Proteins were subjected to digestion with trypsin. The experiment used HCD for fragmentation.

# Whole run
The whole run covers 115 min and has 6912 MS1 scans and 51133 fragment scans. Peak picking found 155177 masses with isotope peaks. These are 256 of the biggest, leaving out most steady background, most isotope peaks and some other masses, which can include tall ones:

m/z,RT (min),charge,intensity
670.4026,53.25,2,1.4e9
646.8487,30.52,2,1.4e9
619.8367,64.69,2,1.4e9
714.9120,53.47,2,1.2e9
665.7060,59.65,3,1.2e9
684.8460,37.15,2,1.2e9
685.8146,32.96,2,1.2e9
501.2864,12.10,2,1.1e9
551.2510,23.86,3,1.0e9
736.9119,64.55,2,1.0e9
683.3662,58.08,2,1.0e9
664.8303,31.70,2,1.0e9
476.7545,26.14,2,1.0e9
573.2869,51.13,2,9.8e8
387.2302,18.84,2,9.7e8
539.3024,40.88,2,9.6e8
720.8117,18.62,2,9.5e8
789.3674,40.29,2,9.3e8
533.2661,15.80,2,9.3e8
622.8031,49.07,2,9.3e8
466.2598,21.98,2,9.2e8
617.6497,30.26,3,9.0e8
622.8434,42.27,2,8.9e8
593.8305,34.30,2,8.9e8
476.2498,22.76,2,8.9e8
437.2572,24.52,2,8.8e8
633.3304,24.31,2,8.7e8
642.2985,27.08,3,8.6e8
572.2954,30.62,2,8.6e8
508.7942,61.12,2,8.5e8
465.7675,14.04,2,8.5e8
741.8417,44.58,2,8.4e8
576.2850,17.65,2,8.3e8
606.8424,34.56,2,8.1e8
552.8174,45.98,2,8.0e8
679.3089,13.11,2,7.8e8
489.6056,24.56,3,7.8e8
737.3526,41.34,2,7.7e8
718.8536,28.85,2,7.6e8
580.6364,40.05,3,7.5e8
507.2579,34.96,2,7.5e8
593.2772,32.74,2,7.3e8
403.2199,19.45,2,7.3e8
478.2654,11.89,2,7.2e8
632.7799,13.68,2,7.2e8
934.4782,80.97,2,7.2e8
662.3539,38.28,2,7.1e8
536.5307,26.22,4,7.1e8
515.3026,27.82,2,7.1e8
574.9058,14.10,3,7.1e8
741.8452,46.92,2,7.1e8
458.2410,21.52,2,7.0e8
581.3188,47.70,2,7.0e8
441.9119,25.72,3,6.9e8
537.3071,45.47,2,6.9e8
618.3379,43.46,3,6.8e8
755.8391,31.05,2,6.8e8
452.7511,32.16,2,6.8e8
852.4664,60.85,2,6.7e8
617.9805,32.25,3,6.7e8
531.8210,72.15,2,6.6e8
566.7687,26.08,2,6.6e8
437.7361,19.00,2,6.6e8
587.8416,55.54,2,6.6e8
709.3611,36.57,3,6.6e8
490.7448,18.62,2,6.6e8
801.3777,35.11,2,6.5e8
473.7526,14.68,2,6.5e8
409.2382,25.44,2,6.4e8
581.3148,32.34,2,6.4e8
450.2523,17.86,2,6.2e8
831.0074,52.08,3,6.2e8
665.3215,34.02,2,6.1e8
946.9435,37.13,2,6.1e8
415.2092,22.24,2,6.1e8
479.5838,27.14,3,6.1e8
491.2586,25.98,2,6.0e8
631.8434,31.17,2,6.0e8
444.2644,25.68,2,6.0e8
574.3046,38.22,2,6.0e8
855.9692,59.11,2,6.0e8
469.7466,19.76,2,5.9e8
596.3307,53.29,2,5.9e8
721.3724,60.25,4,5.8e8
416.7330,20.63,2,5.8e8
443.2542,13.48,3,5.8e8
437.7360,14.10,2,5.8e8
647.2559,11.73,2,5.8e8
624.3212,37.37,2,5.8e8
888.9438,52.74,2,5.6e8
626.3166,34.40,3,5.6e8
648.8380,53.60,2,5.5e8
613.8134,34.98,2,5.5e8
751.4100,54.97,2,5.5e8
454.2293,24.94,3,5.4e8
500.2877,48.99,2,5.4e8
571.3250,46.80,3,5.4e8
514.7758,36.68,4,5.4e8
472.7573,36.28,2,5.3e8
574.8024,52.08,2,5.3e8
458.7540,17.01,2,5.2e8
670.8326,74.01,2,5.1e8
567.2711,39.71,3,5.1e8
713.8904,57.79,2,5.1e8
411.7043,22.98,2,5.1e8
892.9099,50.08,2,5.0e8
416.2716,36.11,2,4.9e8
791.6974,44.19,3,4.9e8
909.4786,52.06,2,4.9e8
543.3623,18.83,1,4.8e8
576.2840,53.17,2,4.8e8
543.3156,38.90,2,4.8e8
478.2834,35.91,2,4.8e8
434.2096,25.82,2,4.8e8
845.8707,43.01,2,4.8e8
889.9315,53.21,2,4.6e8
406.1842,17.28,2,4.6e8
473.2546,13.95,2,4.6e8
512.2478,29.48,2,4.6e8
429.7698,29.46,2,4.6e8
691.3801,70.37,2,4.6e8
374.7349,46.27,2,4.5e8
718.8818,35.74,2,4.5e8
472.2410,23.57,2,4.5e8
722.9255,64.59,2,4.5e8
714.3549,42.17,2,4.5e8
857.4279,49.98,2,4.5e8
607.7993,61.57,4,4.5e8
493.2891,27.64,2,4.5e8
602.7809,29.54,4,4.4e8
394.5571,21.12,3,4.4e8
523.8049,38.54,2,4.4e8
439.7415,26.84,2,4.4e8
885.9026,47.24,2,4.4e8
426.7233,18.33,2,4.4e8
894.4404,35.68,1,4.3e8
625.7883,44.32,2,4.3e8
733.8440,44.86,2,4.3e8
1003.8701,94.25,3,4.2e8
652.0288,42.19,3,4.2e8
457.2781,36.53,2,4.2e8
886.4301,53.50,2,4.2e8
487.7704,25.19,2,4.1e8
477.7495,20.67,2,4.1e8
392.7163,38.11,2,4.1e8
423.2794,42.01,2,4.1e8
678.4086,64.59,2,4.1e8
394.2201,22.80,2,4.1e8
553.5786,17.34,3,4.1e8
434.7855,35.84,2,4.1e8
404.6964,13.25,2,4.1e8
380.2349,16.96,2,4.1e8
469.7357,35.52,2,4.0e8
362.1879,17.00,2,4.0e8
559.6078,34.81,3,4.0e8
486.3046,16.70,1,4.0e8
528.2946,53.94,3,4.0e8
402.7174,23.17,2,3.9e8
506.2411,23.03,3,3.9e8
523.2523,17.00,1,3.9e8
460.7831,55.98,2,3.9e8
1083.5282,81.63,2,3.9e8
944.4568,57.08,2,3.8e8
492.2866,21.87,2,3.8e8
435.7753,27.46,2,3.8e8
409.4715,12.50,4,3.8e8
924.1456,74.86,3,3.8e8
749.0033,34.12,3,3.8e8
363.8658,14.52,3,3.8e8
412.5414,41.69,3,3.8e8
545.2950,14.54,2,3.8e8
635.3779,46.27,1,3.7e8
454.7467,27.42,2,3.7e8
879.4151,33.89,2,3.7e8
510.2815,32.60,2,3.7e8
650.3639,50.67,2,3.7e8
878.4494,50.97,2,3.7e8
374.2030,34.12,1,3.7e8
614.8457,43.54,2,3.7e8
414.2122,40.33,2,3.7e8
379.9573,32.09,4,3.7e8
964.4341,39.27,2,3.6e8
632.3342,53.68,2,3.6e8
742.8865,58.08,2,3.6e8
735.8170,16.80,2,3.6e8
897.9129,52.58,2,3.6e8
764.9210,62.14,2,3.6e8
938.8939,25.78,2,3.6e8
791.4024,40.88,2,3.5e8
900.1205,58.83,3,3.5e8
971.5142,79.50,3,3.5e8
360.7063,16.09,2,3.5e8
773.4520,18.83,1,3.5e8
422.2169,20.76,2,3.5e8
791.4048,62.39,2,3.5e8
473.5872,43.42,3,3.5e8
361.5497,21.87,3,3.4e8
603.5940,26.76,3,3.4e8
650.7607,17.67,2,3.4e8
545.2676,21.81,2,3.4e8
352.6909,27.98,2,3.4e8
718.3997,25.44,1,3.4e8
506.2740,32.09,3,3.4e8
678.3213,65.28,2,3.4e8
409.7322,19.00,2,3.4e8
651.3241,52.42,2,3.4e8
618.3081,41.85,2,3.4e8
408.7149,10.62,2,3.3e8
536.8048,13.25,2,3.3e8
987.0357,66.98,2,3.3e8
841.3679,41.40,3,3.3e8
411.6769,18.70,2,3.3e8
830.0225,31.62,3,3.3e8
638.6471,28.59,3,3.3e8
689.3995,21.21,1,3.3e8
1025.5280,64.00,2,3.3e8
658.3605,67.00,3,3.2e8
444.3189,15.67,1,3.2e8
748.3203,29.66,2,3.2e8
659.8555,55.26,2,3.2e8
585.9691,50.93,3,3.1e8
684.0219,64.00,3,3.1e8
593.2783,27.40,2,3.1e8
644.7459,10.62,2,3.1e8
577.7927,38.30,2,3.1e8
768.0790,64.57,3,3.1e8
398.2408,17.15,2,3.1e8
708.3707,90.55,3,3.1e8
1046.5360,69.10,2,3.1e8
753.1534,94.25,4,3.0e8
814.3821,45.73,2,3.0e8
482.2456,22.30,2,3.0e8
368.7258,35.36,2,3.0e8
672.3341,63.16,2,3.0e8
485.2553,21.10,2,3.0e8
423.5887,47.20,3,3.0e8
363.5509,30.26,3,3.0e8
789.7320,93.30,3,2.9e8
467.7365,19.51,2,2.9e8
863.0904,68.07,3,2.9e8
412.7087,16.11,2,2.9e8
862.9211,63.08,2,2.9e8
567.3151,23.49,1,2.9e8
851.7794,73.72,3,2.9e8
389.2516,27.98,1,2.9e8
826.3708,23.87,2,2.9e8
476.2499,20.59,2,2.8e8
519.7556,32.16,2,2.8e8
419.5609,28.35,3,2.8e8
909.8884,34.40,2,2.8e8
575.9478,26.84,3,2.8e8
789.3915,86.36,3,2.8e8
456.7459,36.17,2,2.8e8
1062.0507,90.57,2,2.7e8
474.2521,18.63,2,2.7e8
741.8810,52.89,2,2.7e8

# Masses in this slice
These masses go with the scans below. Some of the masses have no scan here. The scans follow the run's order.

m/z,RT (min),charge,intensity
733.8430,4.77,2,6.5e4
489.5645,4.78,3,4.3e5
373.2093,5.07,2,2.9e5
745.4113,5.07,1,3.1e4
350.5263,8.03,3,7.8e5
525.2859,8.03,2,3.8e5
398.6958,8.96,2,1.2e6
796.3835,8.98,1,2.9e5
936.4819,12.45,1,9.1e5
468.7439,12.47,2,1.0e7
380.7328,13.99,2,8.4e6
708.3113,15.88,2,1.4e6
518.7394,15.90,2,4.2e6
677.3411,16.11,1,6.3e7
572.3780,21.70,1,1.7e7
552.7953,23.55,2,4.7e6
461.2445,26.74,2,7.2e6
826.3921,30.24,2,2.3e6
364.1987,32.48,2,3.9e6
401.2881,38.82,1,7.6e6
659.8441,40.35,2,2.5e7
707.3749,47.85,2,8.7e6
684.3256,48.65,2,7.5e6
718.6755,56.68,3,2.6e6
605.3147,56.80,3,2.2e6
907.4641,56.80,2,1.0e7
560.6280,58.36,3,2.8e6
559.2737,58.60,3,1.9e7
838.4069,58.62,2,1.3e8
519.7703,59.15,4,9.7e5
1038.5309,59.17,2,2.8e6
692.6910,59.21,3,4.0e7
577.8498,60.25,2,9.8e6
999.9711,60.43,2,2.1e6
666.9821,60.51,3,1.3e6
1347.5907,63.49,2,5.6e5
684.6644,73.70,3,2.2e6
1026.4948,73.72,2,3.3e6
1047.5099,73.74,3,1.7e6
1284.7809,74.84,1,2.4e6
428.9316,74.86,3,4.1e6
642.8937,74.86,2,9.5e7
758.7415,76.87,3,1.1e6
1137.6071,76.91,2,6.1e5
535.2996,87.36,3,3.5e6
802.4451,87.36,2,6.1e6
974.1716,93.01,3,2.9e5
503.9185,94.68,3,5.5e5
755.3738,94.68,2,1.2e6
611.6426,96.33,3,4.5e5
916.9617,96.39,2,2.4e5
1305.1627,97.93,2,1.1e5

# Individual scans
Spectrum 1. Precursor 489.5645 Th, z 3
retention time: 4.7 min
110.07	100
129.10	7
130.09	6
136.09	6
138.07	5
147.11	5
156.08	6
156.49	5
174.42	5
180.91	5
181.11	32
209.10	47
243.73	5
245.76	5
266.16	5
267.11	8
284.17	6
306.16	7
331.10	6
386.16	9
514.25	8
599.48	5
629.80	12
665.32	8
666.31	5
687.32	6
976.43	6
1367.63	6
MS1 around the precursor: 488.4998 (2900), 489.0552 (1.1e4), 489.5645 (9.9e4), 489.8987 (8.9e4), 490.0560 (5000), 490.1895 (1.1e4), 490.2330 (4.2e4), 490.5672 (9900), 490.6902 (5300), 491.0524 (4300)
Fragment matches: 147.11 y1 +K, 284.17 y2 +H, 687.32 y5 +HHE, 629.80 y10 2+, 665.32 y11 2+ +A, 209.10 b2 +HA, 306.16 b3 +P, 514.25 b5 +AH, 129.10 y1-H2O, 130.09 y1-NH3, 266.16 y2-H2O, 181.11 a2, 267.11 internal-HE, 110.07 immonium H
ID: HAPAHHEHHEHK (near certain, 99%)

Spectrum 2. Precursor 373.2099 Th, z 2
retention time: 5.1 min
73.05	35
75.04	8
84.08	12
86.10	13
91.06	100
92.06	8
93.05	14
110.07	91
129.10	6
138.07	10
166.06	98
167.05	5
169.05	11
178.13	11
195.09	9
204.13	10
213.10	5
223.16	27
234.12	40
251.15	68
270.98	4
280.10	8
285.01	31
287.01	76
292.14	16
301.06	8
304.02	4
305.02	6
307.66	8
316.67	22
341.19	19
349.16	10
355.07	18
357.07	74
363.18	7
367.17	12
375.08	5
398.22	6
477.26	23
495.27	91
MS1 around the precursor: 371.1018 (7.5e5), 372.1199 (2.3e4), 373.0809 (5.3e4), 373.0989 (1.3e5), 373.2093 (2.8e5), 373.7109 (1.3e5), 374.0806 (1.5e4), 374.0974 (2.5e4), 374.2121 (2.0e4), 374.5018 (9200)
Fragment matches: 204.13 y2 +GK, 341.19 y3 +H, 398.22 y4 +G, 495.27 y5 +P, 316.67 y6 2+ +H, 251.15 b2 +IH, 129.10 y1-H2O, 223.16 a2, 292.14 internal-HPG, 349.16 internal-PGHG, 84.08 immonium K-NH3, 86.10 immonium L/I, 110.07 immonium H
ID: IHPGHGK (near certain, 99%)

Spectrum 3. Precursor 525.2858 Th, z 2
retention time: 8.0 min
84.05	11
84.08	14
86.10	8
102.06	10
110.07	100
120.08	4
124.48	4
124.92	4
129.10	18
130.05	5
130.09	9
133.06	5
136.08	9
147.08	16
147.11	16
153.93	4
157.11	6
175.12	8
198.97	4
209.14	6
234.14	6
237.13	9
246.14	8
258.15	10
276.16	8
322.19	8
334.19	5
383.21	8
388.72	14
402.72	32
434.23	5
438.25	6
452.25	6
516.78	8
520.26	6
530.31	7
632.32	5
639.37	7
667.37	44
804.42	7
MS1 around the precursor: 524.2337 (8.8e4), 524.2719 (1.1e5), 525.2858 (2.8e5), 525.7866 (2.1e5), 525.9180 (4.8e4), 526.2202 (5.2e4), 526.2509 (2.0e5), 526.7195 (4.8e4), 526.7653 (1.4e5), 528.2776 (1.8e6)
Fragment matches: 147.08 y1 +Q, 246.14 y2 +V, 383.21 y3 +H, 520.26 y4 +H, 530.31 b4, 667.37 b5 +H, 334.19 b5 2+, 804.42 b6 +H, 402.72 b6 2+, 452.25 b7 2+ +V, 130.05 y1-NH3, 237.13 b2-NH3, 639.37 a5, 516.78 prec-NH3 2+, 84.05 immonium Q-NH3, 86.10 immonium L/I, 110.07 immonium H, 136.08 immonium Y
ID: RPYIHHVQ (very likely, 95%)

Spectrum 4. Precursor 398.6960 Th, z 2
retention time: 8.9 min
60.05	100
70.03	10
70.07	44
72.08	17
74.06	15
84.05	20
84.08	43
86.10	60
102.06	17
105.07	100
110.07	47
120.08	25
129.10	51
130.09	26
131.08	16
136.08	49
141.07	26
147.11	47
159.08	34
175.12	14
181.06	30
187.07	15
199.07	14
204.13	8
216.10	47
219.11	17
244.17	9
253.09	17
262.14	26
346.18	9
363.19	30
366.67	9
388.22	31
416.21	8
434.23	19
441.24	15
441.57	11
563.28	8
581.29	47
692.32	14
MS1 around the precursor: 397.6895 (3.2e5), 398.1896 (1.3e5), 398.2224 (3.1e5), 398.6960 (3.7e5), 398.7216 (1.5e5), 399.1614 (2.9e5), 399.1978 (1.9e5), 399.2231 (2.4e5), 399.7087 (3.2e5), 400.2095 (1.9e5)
Fragment matches: 147.11 y1 +K, 262.14 y2 +D, 363.19 y3 +T, 434.23 y4 +A, 581.29 y5 +F, 216.10 b2 +SQ, 129.10 y1-H2O, 130.09 y1-NH3, 416.21 y4-H2O, 563.28 y5-H2O, 692.32 y6-NH3, 346.18 y6-H2O 2+, 199.07 b2-NH3, 60.05 a1, 74.06 immonium T, 84.05 immonium Q-NH3, 84.08 immonium K-NH3, 120.08 immonium F
ID: SQFATDK (near certain, 99%)

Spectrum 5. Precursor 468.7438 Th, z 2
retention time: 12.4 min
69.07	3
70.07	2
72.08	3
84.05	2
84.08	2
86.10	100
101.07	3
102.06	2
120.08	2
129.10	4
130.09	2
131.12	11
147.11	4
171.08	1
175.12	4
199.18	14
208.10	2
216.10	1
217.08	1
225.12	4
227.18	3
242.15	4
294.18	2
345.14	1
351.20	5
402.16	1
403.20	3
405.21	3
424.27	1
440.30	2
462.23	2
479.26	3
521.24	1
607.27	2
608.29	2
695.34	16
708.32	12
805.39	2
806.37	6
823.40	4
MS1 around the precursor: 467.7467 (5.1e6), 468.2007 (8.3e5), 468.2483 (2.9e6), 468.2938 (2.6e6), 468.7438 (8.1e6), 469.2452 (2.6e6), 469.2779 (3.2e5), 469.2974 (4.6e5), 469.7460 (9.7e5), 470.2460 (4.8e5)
Fragment matches: 147.11 y1 +K, 294.18 y2 +F, 351.20 y3 +G, 479.26 y4 +Q, 695.34 y6 +SE, 823.40 y7 +Q, 242.15 b2 +IQ, 129.10 y1-H2O, 130.09 y1-NH3, 462.23 y4-NH3, 805.39 y7-H2O, 806.37 y7-NH3, 403.20 y7-H2O 2+, 225.12 b2-NH3, 216.10 internal-QS, 217.08 internal-SE, 345.14 internal-QSE, 402.16 internal-SEQG, 84.05 immonium E-H2O, 84.08 immonium K-NH3, 86.10 immonium L/I, 101.07 immonium Q, 102.06 immonium E, 120.08 immonium F
ID: IQSEQGFK (near certain, 99%)

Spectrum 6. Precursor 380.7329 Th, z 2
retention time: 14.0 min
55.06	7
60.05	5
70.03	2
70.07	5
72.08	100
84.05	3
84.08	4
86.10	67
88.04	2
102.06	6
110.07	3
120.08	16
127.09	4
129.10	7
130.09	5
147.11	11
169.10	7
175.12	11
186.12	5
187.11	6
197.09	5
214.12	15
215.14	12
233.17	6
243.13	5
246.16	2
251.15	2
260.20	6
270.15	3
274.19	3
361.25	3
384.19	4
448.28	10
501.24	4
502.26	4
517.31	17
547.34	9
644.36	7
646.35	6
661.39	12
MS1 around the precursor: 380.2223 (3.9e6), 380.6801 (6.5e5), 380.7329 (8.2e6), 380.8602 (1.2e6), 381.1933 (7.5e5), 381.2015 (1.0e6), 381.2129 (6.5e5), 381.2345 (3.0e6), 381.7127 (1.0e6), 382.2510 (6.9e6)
Fragment matches: 147.11 y1 +K, 260.20 y2 +I, 361.25 y3 +T, 448.28 y4 +S, 547.34 y5 +V, 661.39 y6 +N, 214.12 b2 +VN, 129.10 y1-H2O, 130.09 y1-NH3, 644.36 y6-NH3, 197.09 b2-NH3, 186.12 a2, 169.10 internal-VS-H2O, 187.11 internal-VS, 215.14 internal-TI, 60.05 immonium S, 72.08 immonium V, 84.08 immonium K-NH3, 86.10 immonium L/I
ID: VNVSTIK (near certain, 99%)

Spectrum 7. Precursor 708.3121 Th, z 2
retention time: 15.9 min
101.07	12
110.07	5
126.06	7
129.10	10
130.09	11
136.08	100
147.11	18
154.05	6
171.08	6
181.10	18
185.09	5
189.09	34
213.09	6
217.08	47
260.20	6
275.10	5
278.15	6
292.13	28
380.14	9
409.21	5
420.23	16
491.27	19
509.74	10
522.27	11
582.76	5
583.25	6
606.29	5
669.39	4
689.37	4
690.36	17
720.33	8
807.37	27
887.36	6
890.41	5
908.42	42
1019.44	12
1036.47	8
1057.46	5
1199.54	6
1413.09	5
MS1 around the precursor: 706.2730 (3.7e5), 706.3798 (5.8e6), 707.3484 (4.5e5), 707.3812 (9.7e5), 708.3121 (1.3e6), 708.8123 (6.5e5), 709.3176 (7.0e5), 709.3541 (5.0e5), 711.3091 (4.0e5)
Fragment matches: 147.11 y1 +K, 260.20 y2 +I, 420.23 y3 +C[Carbamidomethyl], 491.27 y4 +A, 606.29 y5 +D, 720.33 y6 +N, 807.37 y7 +S, 908.42 y8 +T, 1036.47 y9 +Q, 1199.54 y10 +Y, 217.08 b2 +SE, 380.14 b3 +Y, 129.10 y1-H2O, 130.09 y1-NH3, 890.41 y8-H2O, 1019.44 y9-NH3, 509.74 y9-H2O 2+, 189.09 a2, 292.13 internal-YQ, 101.07 immonium Q, 136.08 immonium Y
ID: SEYQTSNDAC[Carbamidomethyl]IK (near certain, 99%)

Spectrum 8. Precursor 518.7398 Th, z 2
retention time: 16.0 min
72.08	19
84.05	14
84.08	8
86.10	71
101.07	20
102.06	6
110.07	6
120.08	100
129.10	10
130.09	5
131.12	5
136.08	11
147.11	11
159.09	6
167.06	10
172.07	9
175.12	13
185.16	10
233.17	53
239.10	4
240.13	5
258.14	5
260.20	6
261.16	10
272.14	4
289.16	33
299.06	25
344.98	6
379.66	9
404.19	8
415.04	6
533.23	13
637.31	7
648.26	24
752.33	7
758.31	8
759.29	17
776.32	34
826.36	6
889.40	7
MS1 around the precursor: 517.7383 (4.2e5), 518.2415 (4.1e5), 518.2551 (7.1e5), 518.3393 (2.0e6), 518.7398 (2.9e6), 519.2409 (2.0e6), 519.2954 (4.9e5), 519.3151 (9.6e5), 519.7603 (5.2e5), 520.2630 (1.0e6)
Fragment matches: 175.12 y1 +R, 289.16 y2 +N, 404.19 y3 +D, 533.23 y4 +E, 648.26 y5 +D, 776.32 y6 +Q, 889.40 y7 +L, 261.16 b2 +FL, 272.14 y2-NH3, 758.31 y6-H2O, 759.29 y6-NH3, 379.66 y6-H2O 2+, 233.17 a2, 84.05 immonium E-H2O, 86.10 immonium L/I, 101.07 immonium Q, 102.06 immonium E, 120.08 immonium F
ID: FLQDEDNR (near certain, 99%)

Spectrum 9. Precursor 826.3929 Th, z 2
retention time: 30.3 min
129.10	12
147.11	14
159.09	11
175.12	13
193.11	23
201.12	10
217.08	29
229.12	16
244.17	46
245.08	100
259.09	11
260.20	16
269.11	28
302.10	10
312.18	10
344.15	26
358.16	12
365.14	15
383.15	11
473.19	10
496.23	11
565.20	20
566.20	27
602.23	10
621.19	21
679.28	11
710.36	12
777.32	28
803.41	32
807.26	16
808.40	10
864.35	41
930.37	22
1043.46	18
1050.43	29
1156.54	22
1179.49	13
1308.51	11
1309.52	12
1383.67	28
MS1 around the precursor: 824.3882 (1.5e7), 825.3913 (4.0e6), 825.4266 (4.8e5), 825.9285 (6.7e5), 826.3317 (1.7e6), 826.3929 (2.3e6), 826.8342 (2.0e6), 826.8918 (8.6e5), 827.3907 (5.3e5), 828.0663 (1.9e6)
Fragment matches: 175.12 y1 +R, 312.18 y2 +H, 930.37 y7, 1043.46 y8 +L, 1156.54 y9 +L, 1383.67 y11 +NI, 269.11 b2 +HM, 383.15 b3 +N, 496.23 b4 +I, 365.14 b3-H2O
ID: HMNILLAEC[Carbamidomethyl]EEHR (near certain, 99%)
Likely interfering peptide: DEVEEWSGSC[Carbamidomethyl]NDPK, charge 2, m/z 826.33; its peaks: 147.11 y1, 244.17 y2, 245.08 b2, 344.15 b3, 473.19 b4, 602.23 b5, 777.32 y7, 864.35 y8, 1050.43 y9, 1308.51 y11

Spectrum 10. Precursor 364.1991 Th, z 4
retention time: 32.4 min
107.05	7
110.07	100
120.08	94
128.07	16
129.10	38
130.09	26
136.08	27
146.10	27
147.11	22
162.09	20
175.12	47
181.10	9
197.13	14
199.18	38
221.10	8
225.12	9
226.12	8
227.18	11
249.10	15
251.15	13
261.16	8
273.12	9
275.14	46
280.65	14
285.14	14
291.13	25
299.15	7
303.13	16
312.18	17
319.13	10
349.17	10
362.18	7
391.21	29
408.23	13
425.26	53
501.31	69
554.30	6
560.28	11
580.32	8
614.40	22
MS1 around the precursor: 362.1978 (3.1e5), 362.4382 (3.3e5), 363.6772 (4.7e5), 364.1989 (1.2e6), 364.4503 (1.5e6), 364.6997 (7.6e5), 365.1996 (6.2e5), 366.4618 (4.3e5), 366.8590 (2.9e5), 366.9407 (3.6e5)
Fragment matches: -
ID: no peptide assigned

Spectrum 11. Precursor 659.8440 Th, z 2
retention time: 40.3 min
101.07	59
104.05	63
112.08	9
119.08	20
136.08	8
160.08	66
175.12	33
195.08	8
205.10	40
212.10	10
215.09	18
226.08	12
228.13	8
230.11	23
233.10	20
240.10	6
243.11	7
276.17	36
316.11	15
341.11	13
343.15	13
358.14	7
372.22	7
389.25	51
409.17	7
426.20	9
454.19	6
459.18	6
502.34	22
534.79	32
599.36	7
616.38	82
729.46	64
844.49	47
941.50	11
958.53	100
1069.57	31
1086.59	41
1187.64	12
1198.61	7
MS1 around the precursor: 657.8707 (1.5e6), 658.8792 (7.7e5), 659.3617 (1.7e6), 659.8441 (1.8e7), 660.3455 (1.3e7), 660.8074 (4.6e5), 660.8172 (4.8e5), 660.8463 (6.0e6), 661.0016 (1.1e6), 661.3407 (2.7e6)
Fragment matches: 175.12 y1 +R, 276.17 y2 +T, 389.25 y3 +L, 502.34 y4 +I, 616.38 y5 +N, 729.46 y6 +I, 844.49 y7 +D, 958.53 y8 +N, 1086.59 y9 +Q, 1187.64 y10 +T, 233.10 b2 +MT, 372.22 y3-NH3, 599.36 y5-NH3, 941.50 y8-NH3, 1069.57 y9-NH3, 534.79 y9-H2O 2+, 215.09 b2-H2O, 343.15 b3-H2O, 205.10 a2, 212.10 internal-TQ-H2O, 228.13 internal-IN, 230.11 internal-TQ, 243.11 internal-QN, 358.14 internal-QND, 459.18 internal-TQND, 101.07 immonium Q, 104.05 immonium M
ID: MTQNDINILTR (near certain, 99%)

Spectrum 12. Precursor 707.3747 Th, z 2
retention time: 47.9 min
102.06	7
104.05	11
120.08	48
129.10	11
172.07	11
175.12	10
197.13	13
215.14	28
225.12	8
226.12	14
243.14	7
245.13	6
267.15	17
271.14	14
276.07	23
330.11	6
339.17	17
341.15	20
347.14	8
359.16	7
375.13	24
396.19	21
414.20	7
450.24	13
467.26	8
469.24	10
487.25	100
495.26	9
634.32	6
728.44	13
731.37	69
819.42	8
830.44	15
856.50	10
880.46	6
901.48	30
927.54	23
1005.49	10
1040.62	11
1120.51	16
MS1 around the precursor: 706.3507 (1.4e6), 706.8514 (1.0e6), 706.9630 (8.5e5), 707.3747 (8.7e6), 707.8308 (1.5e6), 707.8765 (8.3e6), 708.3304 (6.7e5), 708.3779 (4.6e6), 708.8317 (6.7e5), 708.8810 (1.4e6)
Fragment matches: 487.25 y5, 634.32 y6 +F, 731.37 y7 +P, 830.44 y8 +V, 901.48 y9 +A, 243.14 b2 +EL, 414.20 b4 +NG, 129.10 y1-H2O, 469.24 y5-H2O, 225.12 b2-H2O, 339.17 b3-H2O, 396.19 b4-H2O, 495.26 b5-H2O, 102.06 a1, 215.14 a2, 172.07 internal-NG, 197.13 internal-VP, 226.12 internal-PGA, 245.13 internal-PF, 271.14 internal-NGV, 341.15 internal-PGAD, 120.08 immonium F
ID: ELNGVAVPFPGADK (near certain, 99%)
Likely interfering peptide: C[Carbamidomethyl]DVIAQGIIQAAR, charge 2, m/z 707.88; its peaks: 175.12 y1, 276.07 b2, 375.13 b3, 728.44 y7, 856.50 y8, 927.54 y9, 1040.62 y10

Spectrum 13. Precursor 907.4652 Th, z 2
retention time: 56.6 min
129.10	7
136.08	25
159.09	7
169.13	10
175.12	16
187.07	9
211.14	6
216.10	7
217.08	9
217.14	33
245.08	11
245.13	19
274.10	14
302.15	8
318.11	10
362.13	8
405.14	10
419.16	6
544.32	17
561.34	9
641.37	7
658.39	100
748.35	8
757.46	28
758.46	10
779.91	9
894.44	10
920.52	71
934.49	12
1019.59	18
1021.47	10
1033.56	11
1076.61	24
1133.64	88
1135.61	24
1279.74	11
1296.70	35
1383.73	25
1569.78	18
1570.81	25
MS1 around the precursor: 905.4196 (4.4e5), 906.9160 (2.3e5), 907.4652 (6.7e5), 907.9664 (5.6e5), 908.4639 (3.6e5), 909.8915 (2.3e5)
Fragment matches: 175.12 y1 +R, 561.34 y5, 658.39 y6 +P, 757.46 y7 +V, 920.52 y8 +Y, 1019.59 y9 +V, 1076.61 y10 +G, 1133.64 y11 +G, 1296.70 y12 +Y, 1383.73 y13 +S, 1569.78 y15 +GE, 245.13 b2 +IM, 302.15 b3 +G, 641.37 y6-NH3, 217.14 a2, 187.07 internal-GE, 217.08 internal-ES, 274.10 internal-GES, 318.11 internal-MGE, 136.08 immonium Y
ID: IMGESYGGVYVPTLTAR (near certain, 99%)

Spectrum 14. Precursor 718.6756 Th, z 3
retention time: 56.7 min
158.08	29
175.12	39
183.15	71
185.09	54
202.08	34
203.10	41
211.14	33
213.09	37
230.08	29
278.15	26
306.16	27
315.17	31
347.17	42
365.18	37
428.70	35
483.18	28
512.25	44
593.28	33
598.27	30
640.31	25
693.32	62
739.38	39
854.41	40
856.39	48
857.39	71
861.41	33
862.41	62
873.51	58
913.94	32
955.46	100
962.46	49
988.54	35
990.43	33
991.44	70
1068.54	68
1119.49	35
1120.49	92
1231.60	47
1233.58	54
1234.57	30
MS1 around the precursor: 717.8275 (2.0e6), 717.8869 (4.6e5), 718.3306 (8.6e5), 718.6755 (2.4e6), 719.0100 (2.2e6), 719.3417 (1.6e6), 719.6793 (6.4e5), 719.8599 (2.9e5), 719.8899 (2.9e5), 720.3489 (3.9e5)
Fragment matches: 278.15 y2 +MK, 365.18 y3 +S, 512.25 y4 +F, 640.31 y5 +Q, 739.38 y6 +V, 854.41 y7 +D, 955.46 y8 +T, 1068.54 y9 +I, 1231.60 y10 +Y, 857.39 y14 2+, 913.94 y15 2+ +L, 962.46 y16 2+ +P, 213.09 b2-H2O, 203.10 a2, 483.18 internal-SEEH, 693.32 internal-PLSEEH
ID: ETPLSEEHYITDVQFSMK (near certain, 99%)

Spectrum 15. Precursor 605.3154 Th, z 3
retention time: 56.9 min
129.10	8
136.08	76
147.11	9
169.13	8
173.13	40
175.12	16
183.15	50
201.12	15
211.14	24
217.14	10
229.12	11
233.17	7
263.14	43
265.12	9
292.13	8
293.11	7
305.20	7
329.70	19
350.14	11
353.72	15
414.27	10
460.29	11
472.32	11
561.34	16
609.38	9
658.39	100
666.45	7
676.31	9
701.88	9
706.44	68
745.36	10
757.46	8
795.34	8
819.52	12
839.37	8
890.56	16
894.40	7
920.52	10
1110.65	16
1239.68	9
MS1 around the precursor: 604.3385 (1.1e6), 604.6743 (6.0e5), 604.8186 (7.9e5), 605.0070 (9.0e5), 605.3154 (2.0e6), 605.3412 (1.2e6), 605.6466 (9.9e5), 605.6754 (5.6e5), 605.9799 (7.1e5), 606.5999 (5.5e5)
Same neutral mass as scan 13, at another charge and at about the same time. The peaks in common include that scan's y1, y5, y6, y7 and y8.
Fragment matches: 175.12 y1 +R, 460.29 y4 +LTA, 561.34 y5 +T, 658.39 y6 +P, 329.70 y6 2+, 757.46 y7 +V, 920.52 y8 +Y, 795.34 b8, 894.40 b9 +V, 217.14 a2, 136.08 immonium Y
ID: IMGESYGGVYVPTLTAR (very likely, 90%)

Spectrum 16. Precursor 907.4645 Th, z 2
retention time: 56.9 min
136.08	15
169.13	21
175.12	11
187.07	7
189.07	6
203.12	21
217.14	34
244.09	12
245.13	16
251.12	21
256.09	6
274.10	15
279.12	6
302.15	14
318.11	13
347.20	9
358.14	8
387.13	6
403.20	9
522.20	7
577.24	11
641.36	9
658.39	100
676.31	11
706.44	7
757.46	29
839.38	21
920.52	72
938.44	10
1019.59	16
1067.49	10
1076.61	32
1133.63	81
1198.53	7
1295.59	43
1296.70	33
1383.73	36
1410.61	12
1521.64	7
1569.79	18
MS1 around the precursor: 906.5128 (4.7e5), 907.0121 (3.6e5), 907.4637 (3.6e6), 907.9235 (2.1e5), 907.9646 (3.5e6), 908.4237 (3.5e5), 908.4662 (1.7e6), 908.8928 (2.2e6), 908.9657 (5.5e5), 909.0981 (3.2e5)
The same precursor as scan 13 and at about the same time. The peaks in common include scan 13's y7, y8, y9, y10, y11, y12, y13 and y15.
Fragment matches: 175.12 y1 +R, 347.20 y3 +TA, 658.39 y6 +PTL, 757.46 y7 +V, 920.52 y8 +Y, 1019.59 y9 +V, 1076.61 y10 +G, 1133.63 y11 +G, 1296.70 y12 +Y, 1383.73 y13 +S, 1569.79 y15 +GE, 245.13 b2 +IM, 302.15 b3 +G, 641.36 y6-NH3, 217.14 a2, 187.07 internal-GE, 189.07 internal-MG, 256.09 internal-GES-H2O, 274.10 internal-GES, 318.11 internal-MGE, 136.08 immonium Y
ID: IMGESYGGVYVPTLTAR (near certain, 99%)

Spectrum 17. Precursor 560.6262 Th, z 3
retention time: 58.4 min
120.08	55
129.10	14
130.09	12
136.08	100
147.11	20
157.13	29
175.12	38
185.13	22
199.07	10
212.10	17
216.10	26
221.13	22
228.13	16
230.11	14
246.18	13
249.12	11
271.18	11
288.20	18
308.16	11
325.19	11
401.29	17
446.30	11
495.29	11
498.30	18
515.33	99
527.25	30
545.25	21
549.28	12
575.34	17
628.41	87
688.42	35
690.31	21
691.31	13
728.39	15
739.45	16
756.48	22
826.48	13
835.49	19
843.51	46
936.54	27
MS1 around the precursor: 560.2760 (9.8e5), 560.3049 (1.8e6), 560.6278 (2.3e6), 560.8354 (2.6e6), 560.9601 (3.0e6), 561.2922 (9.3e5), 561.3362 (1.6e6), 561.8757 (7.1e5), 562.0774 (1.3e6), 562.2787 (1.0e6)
Fragment matches: 175.12 y1 +R, 288.20 y2 +L, 401.29 y3 +L, 515.33 y4 +N, 628.41 y5 +I, 756.48 y6 +Q, 843.51 y7 +S, 230.11 b2 +QT, 545.25 b5 +ISD, 271.18 y2-NH3, 498.30 y4-NH3, 739.45 y6-NH3, 826.48 y7-NH3, 212.10 b2-H2O, 325.19 b3-H2O, 527.25 b5-H2O, 690.31 b6-H2O, 216.10 internal-SQ, 228.13 internal-IN, 136.08 immonium Y
ID: QTISDYESQINLLR (near certain, 99%)
Likely interfering peptide: LATFIESIVK, charge 2, m/z 560.83; its peaks: 147.11 y1, 185.13 b2, 246.18 y2, 446.30 y4, 575.34 y5, 688.42 y6, 835.49 y7, 936.54 y8

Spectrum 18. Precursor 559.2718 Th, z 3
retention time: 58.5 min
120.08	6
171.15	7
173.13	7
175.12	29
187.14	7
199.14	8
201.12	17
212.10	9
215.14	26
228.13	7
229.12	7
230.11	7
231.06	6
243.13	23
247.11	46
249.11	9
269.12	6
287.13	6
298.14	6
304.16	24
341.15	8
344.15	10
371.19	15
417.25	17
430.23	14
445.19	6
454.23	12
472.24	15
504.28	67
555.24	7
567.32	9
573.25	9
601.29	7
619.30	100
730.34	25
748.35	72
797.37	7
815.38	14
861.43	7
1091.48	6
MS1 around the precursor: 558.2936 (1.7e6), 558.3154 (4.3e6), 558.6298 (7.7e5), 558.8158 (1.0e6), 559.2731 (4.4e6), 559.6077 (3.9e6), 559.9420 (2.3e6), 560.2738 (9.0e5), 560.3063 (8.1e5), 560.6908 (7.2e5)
Fragment matches: 175.12 y1 +R, 304.16 y2 +E, 417.25 y3 +L, 504.28 y4 +S, 619.30 y5 +D, 748.35 y6 +E, 861.43 y7 +L, 1091.48 y9 +DD, 243.13 b2 +LE, 371.19 b3 +Q, 472.24 b4 +T, 815.38 b7 +LDD, 287.13 y2-NH3, 601.29 y5-H2O, 730.34 y6-H2O, 454.23 b4-H2O, 567.32 b5-H2O, 797.37 b7-H2O, 215.14 a2, 173.13 internal-SL-CO, 201.12 internal-SL, 212.10 internal-QT-H2O, 229.12 internal-LD, 230.11 internal-QT, 231.06 internal-DD, 344.15 internal-LDD, 445.19 internal-TLDD
ID: LEQTLDDLEDSLER (near certain, 99%)

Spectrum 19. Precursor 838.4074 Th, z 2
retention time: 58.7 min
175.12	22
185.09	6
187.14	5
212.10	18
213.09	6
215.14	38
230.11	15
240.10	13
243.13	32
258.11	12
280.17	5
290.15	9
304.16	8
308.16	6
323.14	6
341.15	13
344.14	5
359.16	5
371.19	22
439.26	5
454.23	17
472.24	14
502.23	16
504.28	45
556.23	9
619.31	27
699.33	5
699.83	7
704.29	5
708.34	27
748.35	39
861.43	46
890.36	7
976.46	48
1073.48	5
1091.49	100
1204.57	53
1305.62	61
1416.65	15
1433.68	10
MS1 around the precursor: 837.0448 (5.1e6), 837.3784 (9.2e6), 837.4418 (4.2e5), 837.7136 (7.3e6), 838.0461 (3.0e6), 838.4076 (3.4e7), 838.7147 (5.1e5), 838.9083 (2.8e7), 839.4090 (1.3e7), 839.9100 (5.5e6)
The same neutral mass as scan 18, at another charge and at about the same time. Shared peaks include scan 18's b4, y1, y2, y4, y5, y6, y7 and y9.
Fragment matches: 175.12 y1 +R, 304.16 y2 +E, 504.28 y4 +SL, 619.31 y5 +D, 748.35 y6 +E, 861.43 y7 +L, 976.46 y8 +D, 1091.49 y9 +D, 1204.57 y10 +L, 1305.62 y11 +T, 1433.68 y12 +Q, 243.13 b2 +LE, 371.19 b3 +Q, 472.24 b4 +T, 1073.48 y9-H2O, 1416.65 y12-NH3, 708.34 y12-H2O 2+, 454.23 b4-H2O, 215.14 a2, 212.10 internal-QT-H2O, 230.11 internal-QT, 240.10 internal-EQ-H2O, 258.11 internal-EQ, 341.15 internal-EQT-H2O, 344.14 internal-LDD, 359.16 internal-EQT
ID: LEQTLDDLEDSLER (near certain, 99%)

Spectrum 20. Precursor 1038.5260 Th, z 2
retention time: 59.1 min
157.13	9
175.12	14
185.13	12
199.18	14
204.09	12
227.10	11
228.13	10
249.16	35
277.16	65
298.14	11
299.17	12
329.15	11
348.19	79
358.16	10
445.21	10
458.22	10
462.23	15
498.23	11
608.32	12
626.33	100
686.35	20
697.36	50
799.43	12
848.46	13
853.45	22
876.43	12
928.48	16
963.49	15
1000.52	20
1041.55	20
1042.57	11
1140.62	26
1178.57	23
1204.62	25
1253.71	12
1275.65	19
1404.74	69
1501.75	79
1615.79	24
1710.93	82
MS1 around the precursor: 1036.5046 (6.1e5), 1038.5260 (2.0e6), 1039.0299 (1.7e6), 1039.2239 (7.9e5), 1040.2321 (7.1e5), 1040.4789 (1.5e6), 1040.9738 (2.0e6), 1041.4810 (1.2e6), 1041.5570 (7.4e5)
Fragment matches: 626.33 y6, 697.36 y7 +A, 853.45 y9 +GV, 1000.52 y10 +F, 1204.62 y12 +GF, 1275.65 y13 +A, 1501.75 y15 +PE, 1615.79 y16 +N, 277.16 b2 +LY, 348.19 b3 +A, 608.32 y6-H2O, 249.16 a2, 157.13 internal-AI-CO, 185.13 internal-AI, 227.10 internal-PE, 228.13 internal-IN, 298.14 internal-PEA, 299.17 internal-AIN, 462.23 internal-YAIN
ID: LYAINPEAGFFGVAPGTSHK (very likely, 90%)

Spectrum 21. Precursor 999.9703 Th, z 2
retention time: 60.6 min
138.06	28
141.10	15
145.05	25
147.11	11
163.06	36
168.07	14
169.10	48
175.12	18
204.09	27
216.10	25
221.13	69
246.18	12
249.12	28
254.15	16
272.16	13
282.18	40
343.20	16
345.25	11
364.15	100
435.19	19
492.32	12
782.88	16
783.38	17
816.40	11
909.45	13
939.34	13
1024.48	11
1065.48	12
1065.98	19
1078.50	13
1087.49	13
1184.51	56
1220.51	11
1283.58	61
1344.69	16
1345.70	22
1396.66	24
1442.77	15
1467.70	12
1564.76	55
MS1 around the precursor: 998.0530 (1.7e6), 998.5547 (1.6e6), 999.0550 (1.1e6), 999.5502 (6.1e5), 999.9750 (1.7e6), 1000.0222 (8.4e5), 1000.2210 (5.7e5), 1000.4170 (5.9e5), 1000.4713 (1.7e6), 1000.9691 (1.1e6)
Fragment matches: 147.11 y1 +K, 246.18 y2 +V, 345.25 y3 +V, 492.32 y4 +F, 909.45 y7 +EC[Carbamidomethyl]Q, 1024.48 y8 +D, 1184.51 y9 +C[Carbamidomethyl], 1283.58 y10 +V, 1396.66 y11 +I, 1467.70 y12 +A, 1564.76 y13 +P, 782.88 y13 2+, 249.12 b2 +TF, 364.15 b3 +D, 435.19 b4 +A, 221.13 a2, 141.10 internal-AP-CO, 169.10 internal-AP, 282.18 internal-PAI, 783.38 y13 2+ M+1
ID: TFDAPAIVC[Carbamidomethyl]DEC[Carbamidomethyl]QFVVK (near certain, 99%)

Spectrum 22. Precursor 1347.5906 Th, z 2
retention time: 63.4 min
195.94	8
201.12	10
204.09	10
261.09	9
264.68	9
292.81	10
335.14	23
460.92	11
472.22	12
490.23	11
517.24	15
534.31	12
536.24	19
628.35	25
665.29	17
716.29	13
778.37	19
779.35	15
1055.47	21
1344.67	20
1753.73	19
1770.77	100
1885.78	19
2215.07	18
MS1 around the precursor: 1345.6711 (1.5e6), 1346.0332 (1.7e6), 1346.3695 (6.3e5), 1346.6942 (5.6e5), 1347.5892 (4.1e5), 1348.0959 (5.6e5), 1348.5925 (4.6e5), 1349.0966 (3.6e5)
Fragment matches: 536.24 y4, 665.29 y5 +E, 778.37 y6 +L, 1055.47 y8 +NY, 1770.77 y14, 201.12 b2 +SL, 1753.73 b15, 517.24 b5-H2O, 261.09 internal-EM, 335.14 internal-NGY, 472.22 internal-PC[Carbamidomethyl]LT, 716.29 internal-PC[Carbamidomethyl]LTED
ID: SLNGYQFNPC[Carbamidomethyl]LTEDNYLEMEEK (very likely, 90%)

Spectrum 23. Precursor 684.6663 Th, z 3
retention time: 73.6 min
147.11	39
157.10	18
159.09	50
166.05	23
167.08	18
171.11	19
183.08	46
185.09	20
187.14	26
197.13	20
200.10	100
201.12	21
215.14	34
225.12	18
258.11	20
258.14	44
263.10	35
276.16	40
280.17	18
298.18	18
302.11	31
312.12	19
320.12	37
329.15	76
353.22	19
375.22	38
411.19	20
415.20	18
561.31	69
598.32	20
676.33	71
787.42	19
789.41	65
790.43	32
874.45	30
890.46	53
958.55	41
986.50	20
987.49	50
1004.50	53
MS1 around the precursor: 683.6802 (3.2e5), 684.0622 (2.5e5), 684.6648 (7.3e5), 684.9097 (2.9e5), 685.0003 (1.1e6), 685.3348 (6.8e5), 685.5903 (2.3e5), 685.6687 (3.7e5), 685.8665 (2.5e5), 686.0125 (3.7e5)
Fragment matches: 147.11 y1 +K, 276.16 y2 +E, 375.22 y3 +V, 561.31 y4 +W, 676.33 y5 +D, 789.41 y6 +L, 890.46 y7 +T, 1004.50 y8 +N, 200.10 b2 +AQ, 329.15 b3 +E, 598.32 b6 +IGV, 258.14 y2-H2O, 986.50 y8-H2O, 183.08 b2-NH3, 312.12 b3-NH3, 157.10 internal-GV, 171.11 internal-IG, 187.14 internal-TL-CO, 197.13 internal-TL-H2O, 215.14 internal-TL, 258.11 internal-QE, 263.10 internal-FD, 302.11 internal-DW, 320.12 internal-FDG, 415.20 internal-LDW, 159.09 immonium W
ID: AQEIGVFDGMNTLDWVEK (near certain, 99%)

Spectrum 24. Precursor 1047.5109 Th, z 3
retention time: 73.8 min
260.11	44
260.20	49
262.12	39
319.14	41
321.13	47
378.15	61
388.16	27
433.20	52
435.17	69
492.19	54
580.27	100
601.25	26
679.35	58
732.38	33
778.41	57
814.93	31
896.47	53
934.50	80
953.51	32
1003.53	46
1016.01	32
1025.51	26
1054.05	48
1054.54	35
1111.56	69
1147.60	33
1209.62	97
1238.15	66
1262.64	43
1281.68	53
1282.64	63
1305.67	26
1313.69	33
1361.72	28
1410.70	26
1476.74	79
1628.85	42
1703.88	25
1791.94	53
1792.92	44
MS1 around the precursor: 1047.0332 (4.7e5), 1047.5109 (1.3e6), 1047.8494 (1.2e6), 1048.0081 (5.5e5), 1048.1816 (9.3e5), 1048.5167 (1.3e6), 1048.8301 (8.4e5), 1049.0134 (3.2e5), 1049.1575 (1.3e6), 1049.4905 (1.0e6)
Fragment matches: 260.20 y2 +IK, 732.38 y7, 1313.69 y12, 1628.85 y15 +TTL, 814.93 y15 2+, 1791.94 y16 +Y, 896.47 y16 2+, 1003.53 y18 2+ +TL, 1054.05 y19 2+ +T, 1111.56 y20 2+ +D, 1209.62 y22 2+ +PV, 1238.15 y23 2+ +G, 1281.68 y24 2+ +S, 1410.70 y28 2+, 321.13 b2 +[Acetyl]-MF, 378.15 b3 +G, 435.17 b4 +G, 492.19 b5 +G, 262.12 internal-FGG, 319.14 internal-FGGG
ID: [Acetyl]-MFGGGSSGPVDTTLYTTLNVRPDASQADIK (near certain, 99%)

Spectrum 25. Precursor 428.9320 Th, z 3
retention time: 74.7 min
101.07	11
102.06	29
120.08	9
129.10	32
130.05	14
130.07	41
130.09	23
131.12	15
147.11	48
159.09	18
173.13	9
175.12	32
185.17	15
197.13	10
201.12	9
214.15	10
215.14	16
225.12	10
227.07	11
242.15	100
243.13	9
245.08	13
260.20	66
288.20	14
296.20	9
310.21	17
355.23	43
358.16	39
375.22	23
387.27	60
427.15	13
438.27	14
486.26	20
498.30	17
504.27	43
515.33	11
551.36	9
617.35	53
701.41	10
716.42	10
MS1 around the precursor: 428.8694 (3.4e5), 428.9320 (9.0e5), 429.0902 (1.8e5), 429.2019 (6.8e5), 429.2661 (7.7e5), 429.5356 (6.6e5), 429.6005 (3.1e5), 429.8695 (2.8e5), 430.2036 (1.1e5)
Fragment matches: 147.11 y1 +K, 260.20 y2 +L, 375.22 y3 +D, 504.27 y4 +E, 617.35 y5 +I, 716.42 y6 +V, 242.15 b2 +LQ, 355.23 b3 +I, 129.10 y1-H2O, 130.09 y1-NH3, 486.26 y4-H2O, 225.12 b2-NH3, 551.36 b5-H2O, 214.15 a2, 173.13 internal-TV-CO, 197.13 internal-IT-H2O, 201.12 internal-TV, 215.14 internal-IT, 227.07 internal-ED-H2O, 245.08 internal-ED, 358.16 internal-IED, 101.07 immonium Q, 102.06 immonium E
ID: LQIITVIEDLK (near certain, 99%)

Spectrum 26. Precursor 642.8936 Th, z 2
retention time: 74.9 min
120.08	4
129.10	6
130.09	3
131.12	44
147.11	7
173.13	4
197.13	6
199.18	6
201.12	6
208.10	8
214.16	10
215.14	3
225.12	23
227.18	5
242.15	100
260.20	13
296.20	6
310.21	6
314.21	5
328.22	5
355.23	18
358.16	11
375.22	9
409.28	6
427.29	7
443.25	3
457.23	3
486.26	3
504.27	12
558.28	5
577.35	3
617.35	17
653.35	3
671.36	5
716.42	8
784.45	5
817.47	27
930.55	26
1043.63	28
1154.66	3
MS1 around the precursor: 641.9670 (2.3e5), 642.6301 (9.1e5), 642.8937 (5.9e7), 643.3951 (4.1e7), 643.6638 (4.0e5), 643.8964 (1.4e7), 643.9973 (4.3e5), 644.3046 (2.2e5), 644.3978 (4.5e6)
The same neutral mass as scan 25, at another charge and at about the same time. Shared peaks include scan 25's b2, b3, y1, y2, y3, y4, y5 and y6.
Fragment matches: 147.11 y1 +K, 260.20 y2 +L, 375.22 y3 +D, 504.27 y4 +E, 617.35 y5 +I, 716.42 y6 +V, 817.47 y7 +T, 930.55 y8 +I, 1043.63 y9 +I, 242.15 b2 +LQ, 355.23 b3 +I, 129.10 y1-H2O, 130.09 y1-NH3, 486.26 y4-H2O, 1154.66 y10-NH3, 577.35 y10-H2O 2+, 225.12 b2-NH3, 214.16 a2, 173.13 internal-TV-CO, 197.13 internal-IT-H2O, 199.18 internal-II-CO, 201.12 internal-TV, 215.14 internal-IT, 227.18 internal-II, 296.20 internal-ITV-H2O, 310.21 internal-IIT-H2O, 314.21 internal-ITV, 328.22 internal-IIT, 358.16 internal-IED, 427.29 internal-IITV, 443.25 internal-TVIE, 457.23 internal-VIED
ID: LQIITVIEDLK (near certain, 99%)

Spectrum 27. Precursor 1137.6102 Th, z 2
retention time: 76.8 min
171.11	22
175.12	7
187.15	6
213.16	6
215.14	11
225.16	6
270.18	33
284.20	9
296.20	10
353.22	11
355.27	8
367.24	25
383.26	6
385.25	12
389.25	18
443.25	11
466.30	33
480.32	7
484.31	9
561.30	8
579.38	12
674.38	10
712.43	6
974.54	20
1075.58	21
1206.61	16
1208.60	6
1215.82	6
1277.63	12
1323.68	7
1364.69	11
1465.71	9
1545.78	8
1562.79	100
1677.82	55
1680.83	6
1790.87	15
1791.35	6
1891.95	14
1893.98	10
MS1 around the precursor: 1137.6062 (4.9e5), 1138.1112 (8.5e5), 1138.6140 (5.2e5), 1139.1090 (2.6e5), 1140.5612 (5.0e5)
Fragment matches: 175.12 y1 +R, 389.25 y3 +LT, 561.30 y5 +GD, 674.38 y6 +L, 974.54 y10, 1075.58 y11 +T, 1206.61 y12 +M, 1277.63 y13 +A, 1364.69 y14 +S, 1465.71 y15 +T, 1562.79 y16 +P, 1677.82 y17 +D, 1790.87 y18 +I, 1891.95 y19 +T, 171.11 b2 +VA, 270.18 b3 +V, 383.26 b4 +L, 484.31 b5 +T, 712.43 b7 +ID, 1545.78 y16-NH3, 466.30 b5-H2O, 579.38 b6-H2O, 355.27 a4, 187.15 internal-LT-CO, 213.16 internal-VL, 215.14 internal-LT, 284.20 internal-AVL, 385.25 internal-AVLT, 443.25 internal-LTID
ID: VAVLTIDPTSAMTGGSVLGDLTR (near certain, 99%)

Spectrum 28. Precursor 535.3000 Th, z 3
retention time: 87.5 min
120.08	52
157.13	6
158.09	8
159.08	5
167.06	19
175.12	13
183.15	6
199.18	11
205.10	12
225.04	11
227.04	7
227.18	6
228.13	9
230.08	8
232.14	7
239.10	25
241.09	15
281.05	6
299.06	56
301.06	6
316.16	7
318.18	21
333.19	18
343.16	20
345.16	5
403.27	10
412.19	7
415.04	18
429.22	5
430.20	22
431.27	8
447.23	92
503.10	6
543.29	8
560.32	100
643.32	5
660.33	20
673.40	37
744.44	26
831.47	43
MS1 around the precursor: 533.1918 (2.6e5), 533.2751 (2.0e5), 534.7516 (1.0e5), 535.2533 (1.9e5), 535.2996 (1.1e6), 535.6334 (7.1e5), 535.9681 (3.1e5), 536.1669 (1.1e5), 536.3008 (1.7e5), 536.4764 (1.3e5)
Fragment matches: 175.12 y1 +R, 232.14 y2 +G, 333.19 y3 +T, 447.23 y4 +N, 560.32 y5 +L, 673.40 y6 +L, 744.44 y7 +A, 831.47 y8 +S, 205.10 b2 +FG, 318.18 b3 +L, 431.27 b4 +I, 660.33 b6 +ND, 158.09 y1-NH3, 316.16 y3-NH3, 429.22 y4-H2O, 430.20 y4-NH3, 543.29 y5-NH3, 403.27 a4, 159.08 internal-SA, 199.18 internal-LI-CO, 227.18 internal-LI, 228.13 internal-IN, 230.08 internal-ND, 343.16 internal-IND, 120.08 immonium F
ID: FGLINDLSALLNTGR (near certain, 99%)

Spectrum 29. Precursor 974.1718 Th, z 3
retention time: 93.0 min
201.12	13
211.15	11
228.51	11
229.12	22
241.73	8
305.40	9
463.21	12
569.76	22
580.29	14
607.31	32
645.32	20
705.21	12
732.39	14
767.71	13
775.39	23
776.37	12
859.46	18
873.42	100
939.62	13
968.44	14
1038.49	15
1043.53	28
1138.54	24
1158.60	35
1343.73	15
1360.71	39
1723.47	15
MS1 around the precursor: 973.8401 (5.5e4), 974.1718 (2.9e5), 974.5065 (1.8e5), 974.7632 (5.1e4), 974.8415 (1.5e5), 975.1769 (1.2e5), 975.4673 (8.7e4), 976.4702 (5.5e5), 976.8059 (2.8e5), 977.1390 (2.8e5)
Fragment matches: 776.37 y6, 873.42 y7 +P, 1043.53 y9 +GI, 1138.54 b11, 569.76 b11 2+, 732.39 b14 2+ +LIV
ID: AIHEAMDAEIGLIVAITEGIPQQDMVR (toss-up, 60%)

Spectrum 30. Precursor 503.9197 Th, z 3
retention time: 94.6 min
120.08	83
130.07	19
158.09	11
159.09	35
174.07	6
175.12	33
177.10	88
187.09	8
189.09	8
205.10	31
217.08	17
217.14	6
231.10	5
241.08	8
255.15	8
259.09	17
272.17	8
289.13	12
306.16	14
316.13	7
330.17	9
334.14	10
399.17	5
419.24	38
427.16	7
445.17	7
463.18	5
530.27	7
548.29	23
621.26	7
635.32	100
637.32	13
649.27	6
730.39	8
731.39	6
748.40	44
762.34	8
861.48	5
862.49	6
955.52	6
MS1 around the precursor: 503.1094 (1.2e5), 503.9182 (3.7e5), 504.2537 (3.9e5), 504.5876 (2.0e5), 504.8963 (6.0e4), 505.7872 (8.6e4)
Fragment matches: 175.12 y1 +R, 306.16 y2 +M, 419.24 y3 +I, 548.29 y4 +E, 635.32 y5 +S, 748.40 y6 +L, 861.48 y7 +L, 205.10 b2 +GF, 334.14 b3 +E, 463.18 b4 +E, 649.27 b5 +W, 762.34 b6 +L, 158.09 y1-NH3, 289.13 y2-NH3, 530.27 y4-H2O, 730.39 y6-H2O, 731.39 y6-NH3, 187.09 b2-H2O, 316.13 b3-H2O, 445.17 b4-H2O, 177.10 a2, 621.26 a5, 189.09 internal-SE-CO, 217.08 internal-SE, 231.10 internal-EE-CO, 241.08 internal-EE-H2O, 259.09 internal-EE, 330.17 internal-LSE, 120.08 immonium F, 159.09 immonium W
ID: GFEEWLLSEIMR (near certain, 99%)

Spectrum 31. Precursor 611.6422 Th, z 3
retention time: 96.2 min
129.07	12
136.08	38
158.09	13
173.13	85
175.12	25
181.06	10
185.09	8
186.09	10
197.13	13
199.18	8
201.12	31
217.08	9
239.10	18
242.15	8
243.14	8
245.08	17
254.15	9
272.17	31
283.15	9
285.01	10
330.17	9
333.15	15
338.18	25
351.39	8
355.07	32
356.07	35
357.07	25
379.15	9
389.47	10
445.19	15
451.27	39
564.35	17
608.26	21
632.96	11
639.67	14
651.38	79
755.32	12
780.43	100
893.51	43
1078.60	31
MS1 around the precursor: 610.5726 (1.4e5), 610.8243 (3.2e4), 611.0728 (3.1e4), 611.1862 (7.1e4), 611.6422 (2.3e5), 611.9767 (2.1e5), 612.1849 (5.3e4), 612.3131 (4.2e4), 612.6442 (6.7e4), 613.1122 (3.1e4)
Fragment matches: 175.12 y1 +R, 338.18 y2 +Y, 451.27 y3 +L, 564.35 y4 +L, 651.38 y5 +S, 780.43 y6 +E, 893.51 y7 +I, 1078.60 y9 +GQ, 201.12 b2 +SI, 330.17 b3 +E, 445.19 b4 +D, 608.26 b5 +Y, 755.32 b6 +F, 158.09 y1-NH3, 173.13 a2, 186.09 internal-GQ, 217.08 internal-ES, 242.15 internal-QI, 243.14 internal-IE, 245.08 internal-ED, 333.15 internal-FGQ, 136.08 immonium Y
ID: SIEDYFGQIESLLYR (near certain, 99%)

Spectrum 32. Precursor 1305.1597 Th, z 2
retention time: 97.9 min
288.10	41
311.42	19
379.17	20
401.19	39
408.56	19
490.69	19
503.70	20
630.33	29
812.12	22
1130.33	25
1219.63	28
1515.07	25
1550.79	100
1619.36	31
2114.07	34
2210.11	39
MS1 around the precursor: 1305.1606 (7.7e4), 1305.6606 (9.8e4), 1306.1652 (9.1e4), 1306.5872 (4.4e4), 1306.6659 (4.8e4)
Fragment matches: 630.33 y5, 1219.63 y10, 1550.79 y13 +PFS, 288.10 b2 +[Acetyl]-MN, 401.19 b3 +I
ID: [Acetyl]-MNIPSLFVDPFSPLLEHPTEQR (toss-up, 60%)

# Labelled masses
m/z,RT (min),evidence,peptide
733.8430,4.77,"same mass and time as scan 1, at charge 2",HAPAHHEHHEHK
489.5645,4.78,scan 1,HAPAHHEHHEHK
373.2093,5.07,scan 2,IHPGHGK
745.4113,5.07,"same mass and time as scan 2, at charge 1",IHPGHGK
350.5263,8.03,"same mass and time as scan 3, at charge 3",RPYIHHVQ
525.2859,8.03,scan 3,RPYIHHVQ
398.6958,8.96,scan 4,SQFATDK
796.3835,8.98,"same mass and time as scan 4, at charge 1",SQFATDK
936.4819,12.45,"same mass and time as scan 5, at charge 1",IQSEQGFK
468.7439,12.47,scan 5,IQSEQGFK
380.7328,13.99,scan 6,VNVSTIK
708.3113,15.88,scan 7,SEYQTSNDAC[Carbamidomethyl]IK
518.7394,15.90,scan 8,FLQDEDNR
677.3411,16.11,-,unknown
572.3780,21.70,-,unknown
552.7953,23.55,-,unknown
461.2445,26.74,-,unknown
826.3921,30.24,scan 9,HMNILLAEC[Carbamidomethyl]EEHR
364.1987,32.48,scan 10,unknown
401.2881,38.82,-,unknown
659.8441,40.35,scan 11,MTQNDINILTR
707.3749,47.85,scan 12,ELNGVAVPFPGADK
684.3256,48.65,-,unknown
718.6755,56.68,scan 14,ETPLSEEHYITDVQFSMK
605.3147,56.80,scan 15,IMGESYGGVYVPTLTAR
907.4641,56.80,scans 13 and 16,IMGESYGGVYVPTLTAR
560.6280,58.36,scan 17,QTISDYESQINLLR
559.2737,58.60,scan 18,LEQTLDDLEDSLER
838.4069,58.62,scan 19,LEQTLDDLEDSLER
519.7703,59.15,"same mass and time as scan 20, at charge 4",LYAINPEAGFFGVAPGTSHK
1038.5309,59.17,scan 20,LYAINPEAGFFGVAPGTSHK
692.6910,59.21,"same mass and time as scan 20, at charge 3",LYAINPEAGFFGVAPGTSHK
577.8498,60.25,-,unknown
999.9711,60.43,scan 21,TFDAPAIVC[Carbamidomethyl]DEC[Carbamidomethyl]QFVVK
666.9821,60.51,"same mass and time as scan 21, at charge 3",TFDAPAIVC[Carbamidomethyl]DEC[Carbamidomethyl]QFVVK
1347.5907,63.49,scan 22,SLNGYQFNPC[Carbamidomethyl]LTEDNYLEMEEK
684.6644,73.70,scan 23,AQEIGVFDGMNTLDWVEK
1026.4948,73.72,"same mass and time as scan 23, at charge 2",AQEIGVFDGMNTLDWVEK
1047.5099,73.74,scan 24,[Acetyl]-MFGGGSSGPVDTTLYTTLNVRPDASQADIK
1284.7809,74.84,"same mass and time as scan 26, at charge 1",LQIITVIEDLK
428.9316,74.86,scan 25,LQIITVIEDLK
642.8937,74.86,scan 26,LQIITVIEDLK
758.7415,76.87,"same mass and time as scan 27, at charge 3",VAVLTIDPTSAMTGGSVLGDLTR
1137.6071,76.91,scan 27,VAVLTIDPTSAMTGGSVLGDLTR
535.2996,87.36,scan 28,FGLINDLSALLNTGR
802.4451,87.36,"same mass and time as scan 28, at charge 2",FGLINDLSALLNTGR
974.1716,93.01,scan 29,AIHEAMDAEIGLIVAITEGIPQQDMVR (uncertain)
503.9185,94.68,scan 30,GFEEWLLSEIMR
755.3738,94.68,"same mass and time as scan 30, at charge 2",GFEEWLLSEIMR
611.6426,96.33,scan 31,SIEDYFGQIESLLYR
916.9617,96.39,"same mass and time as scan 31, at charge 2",SIEDYFGQIESLLYR
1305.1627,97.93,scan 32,[Acetyl]-MNIPSLFVDPFSPLLEHPTEQR (uncertain)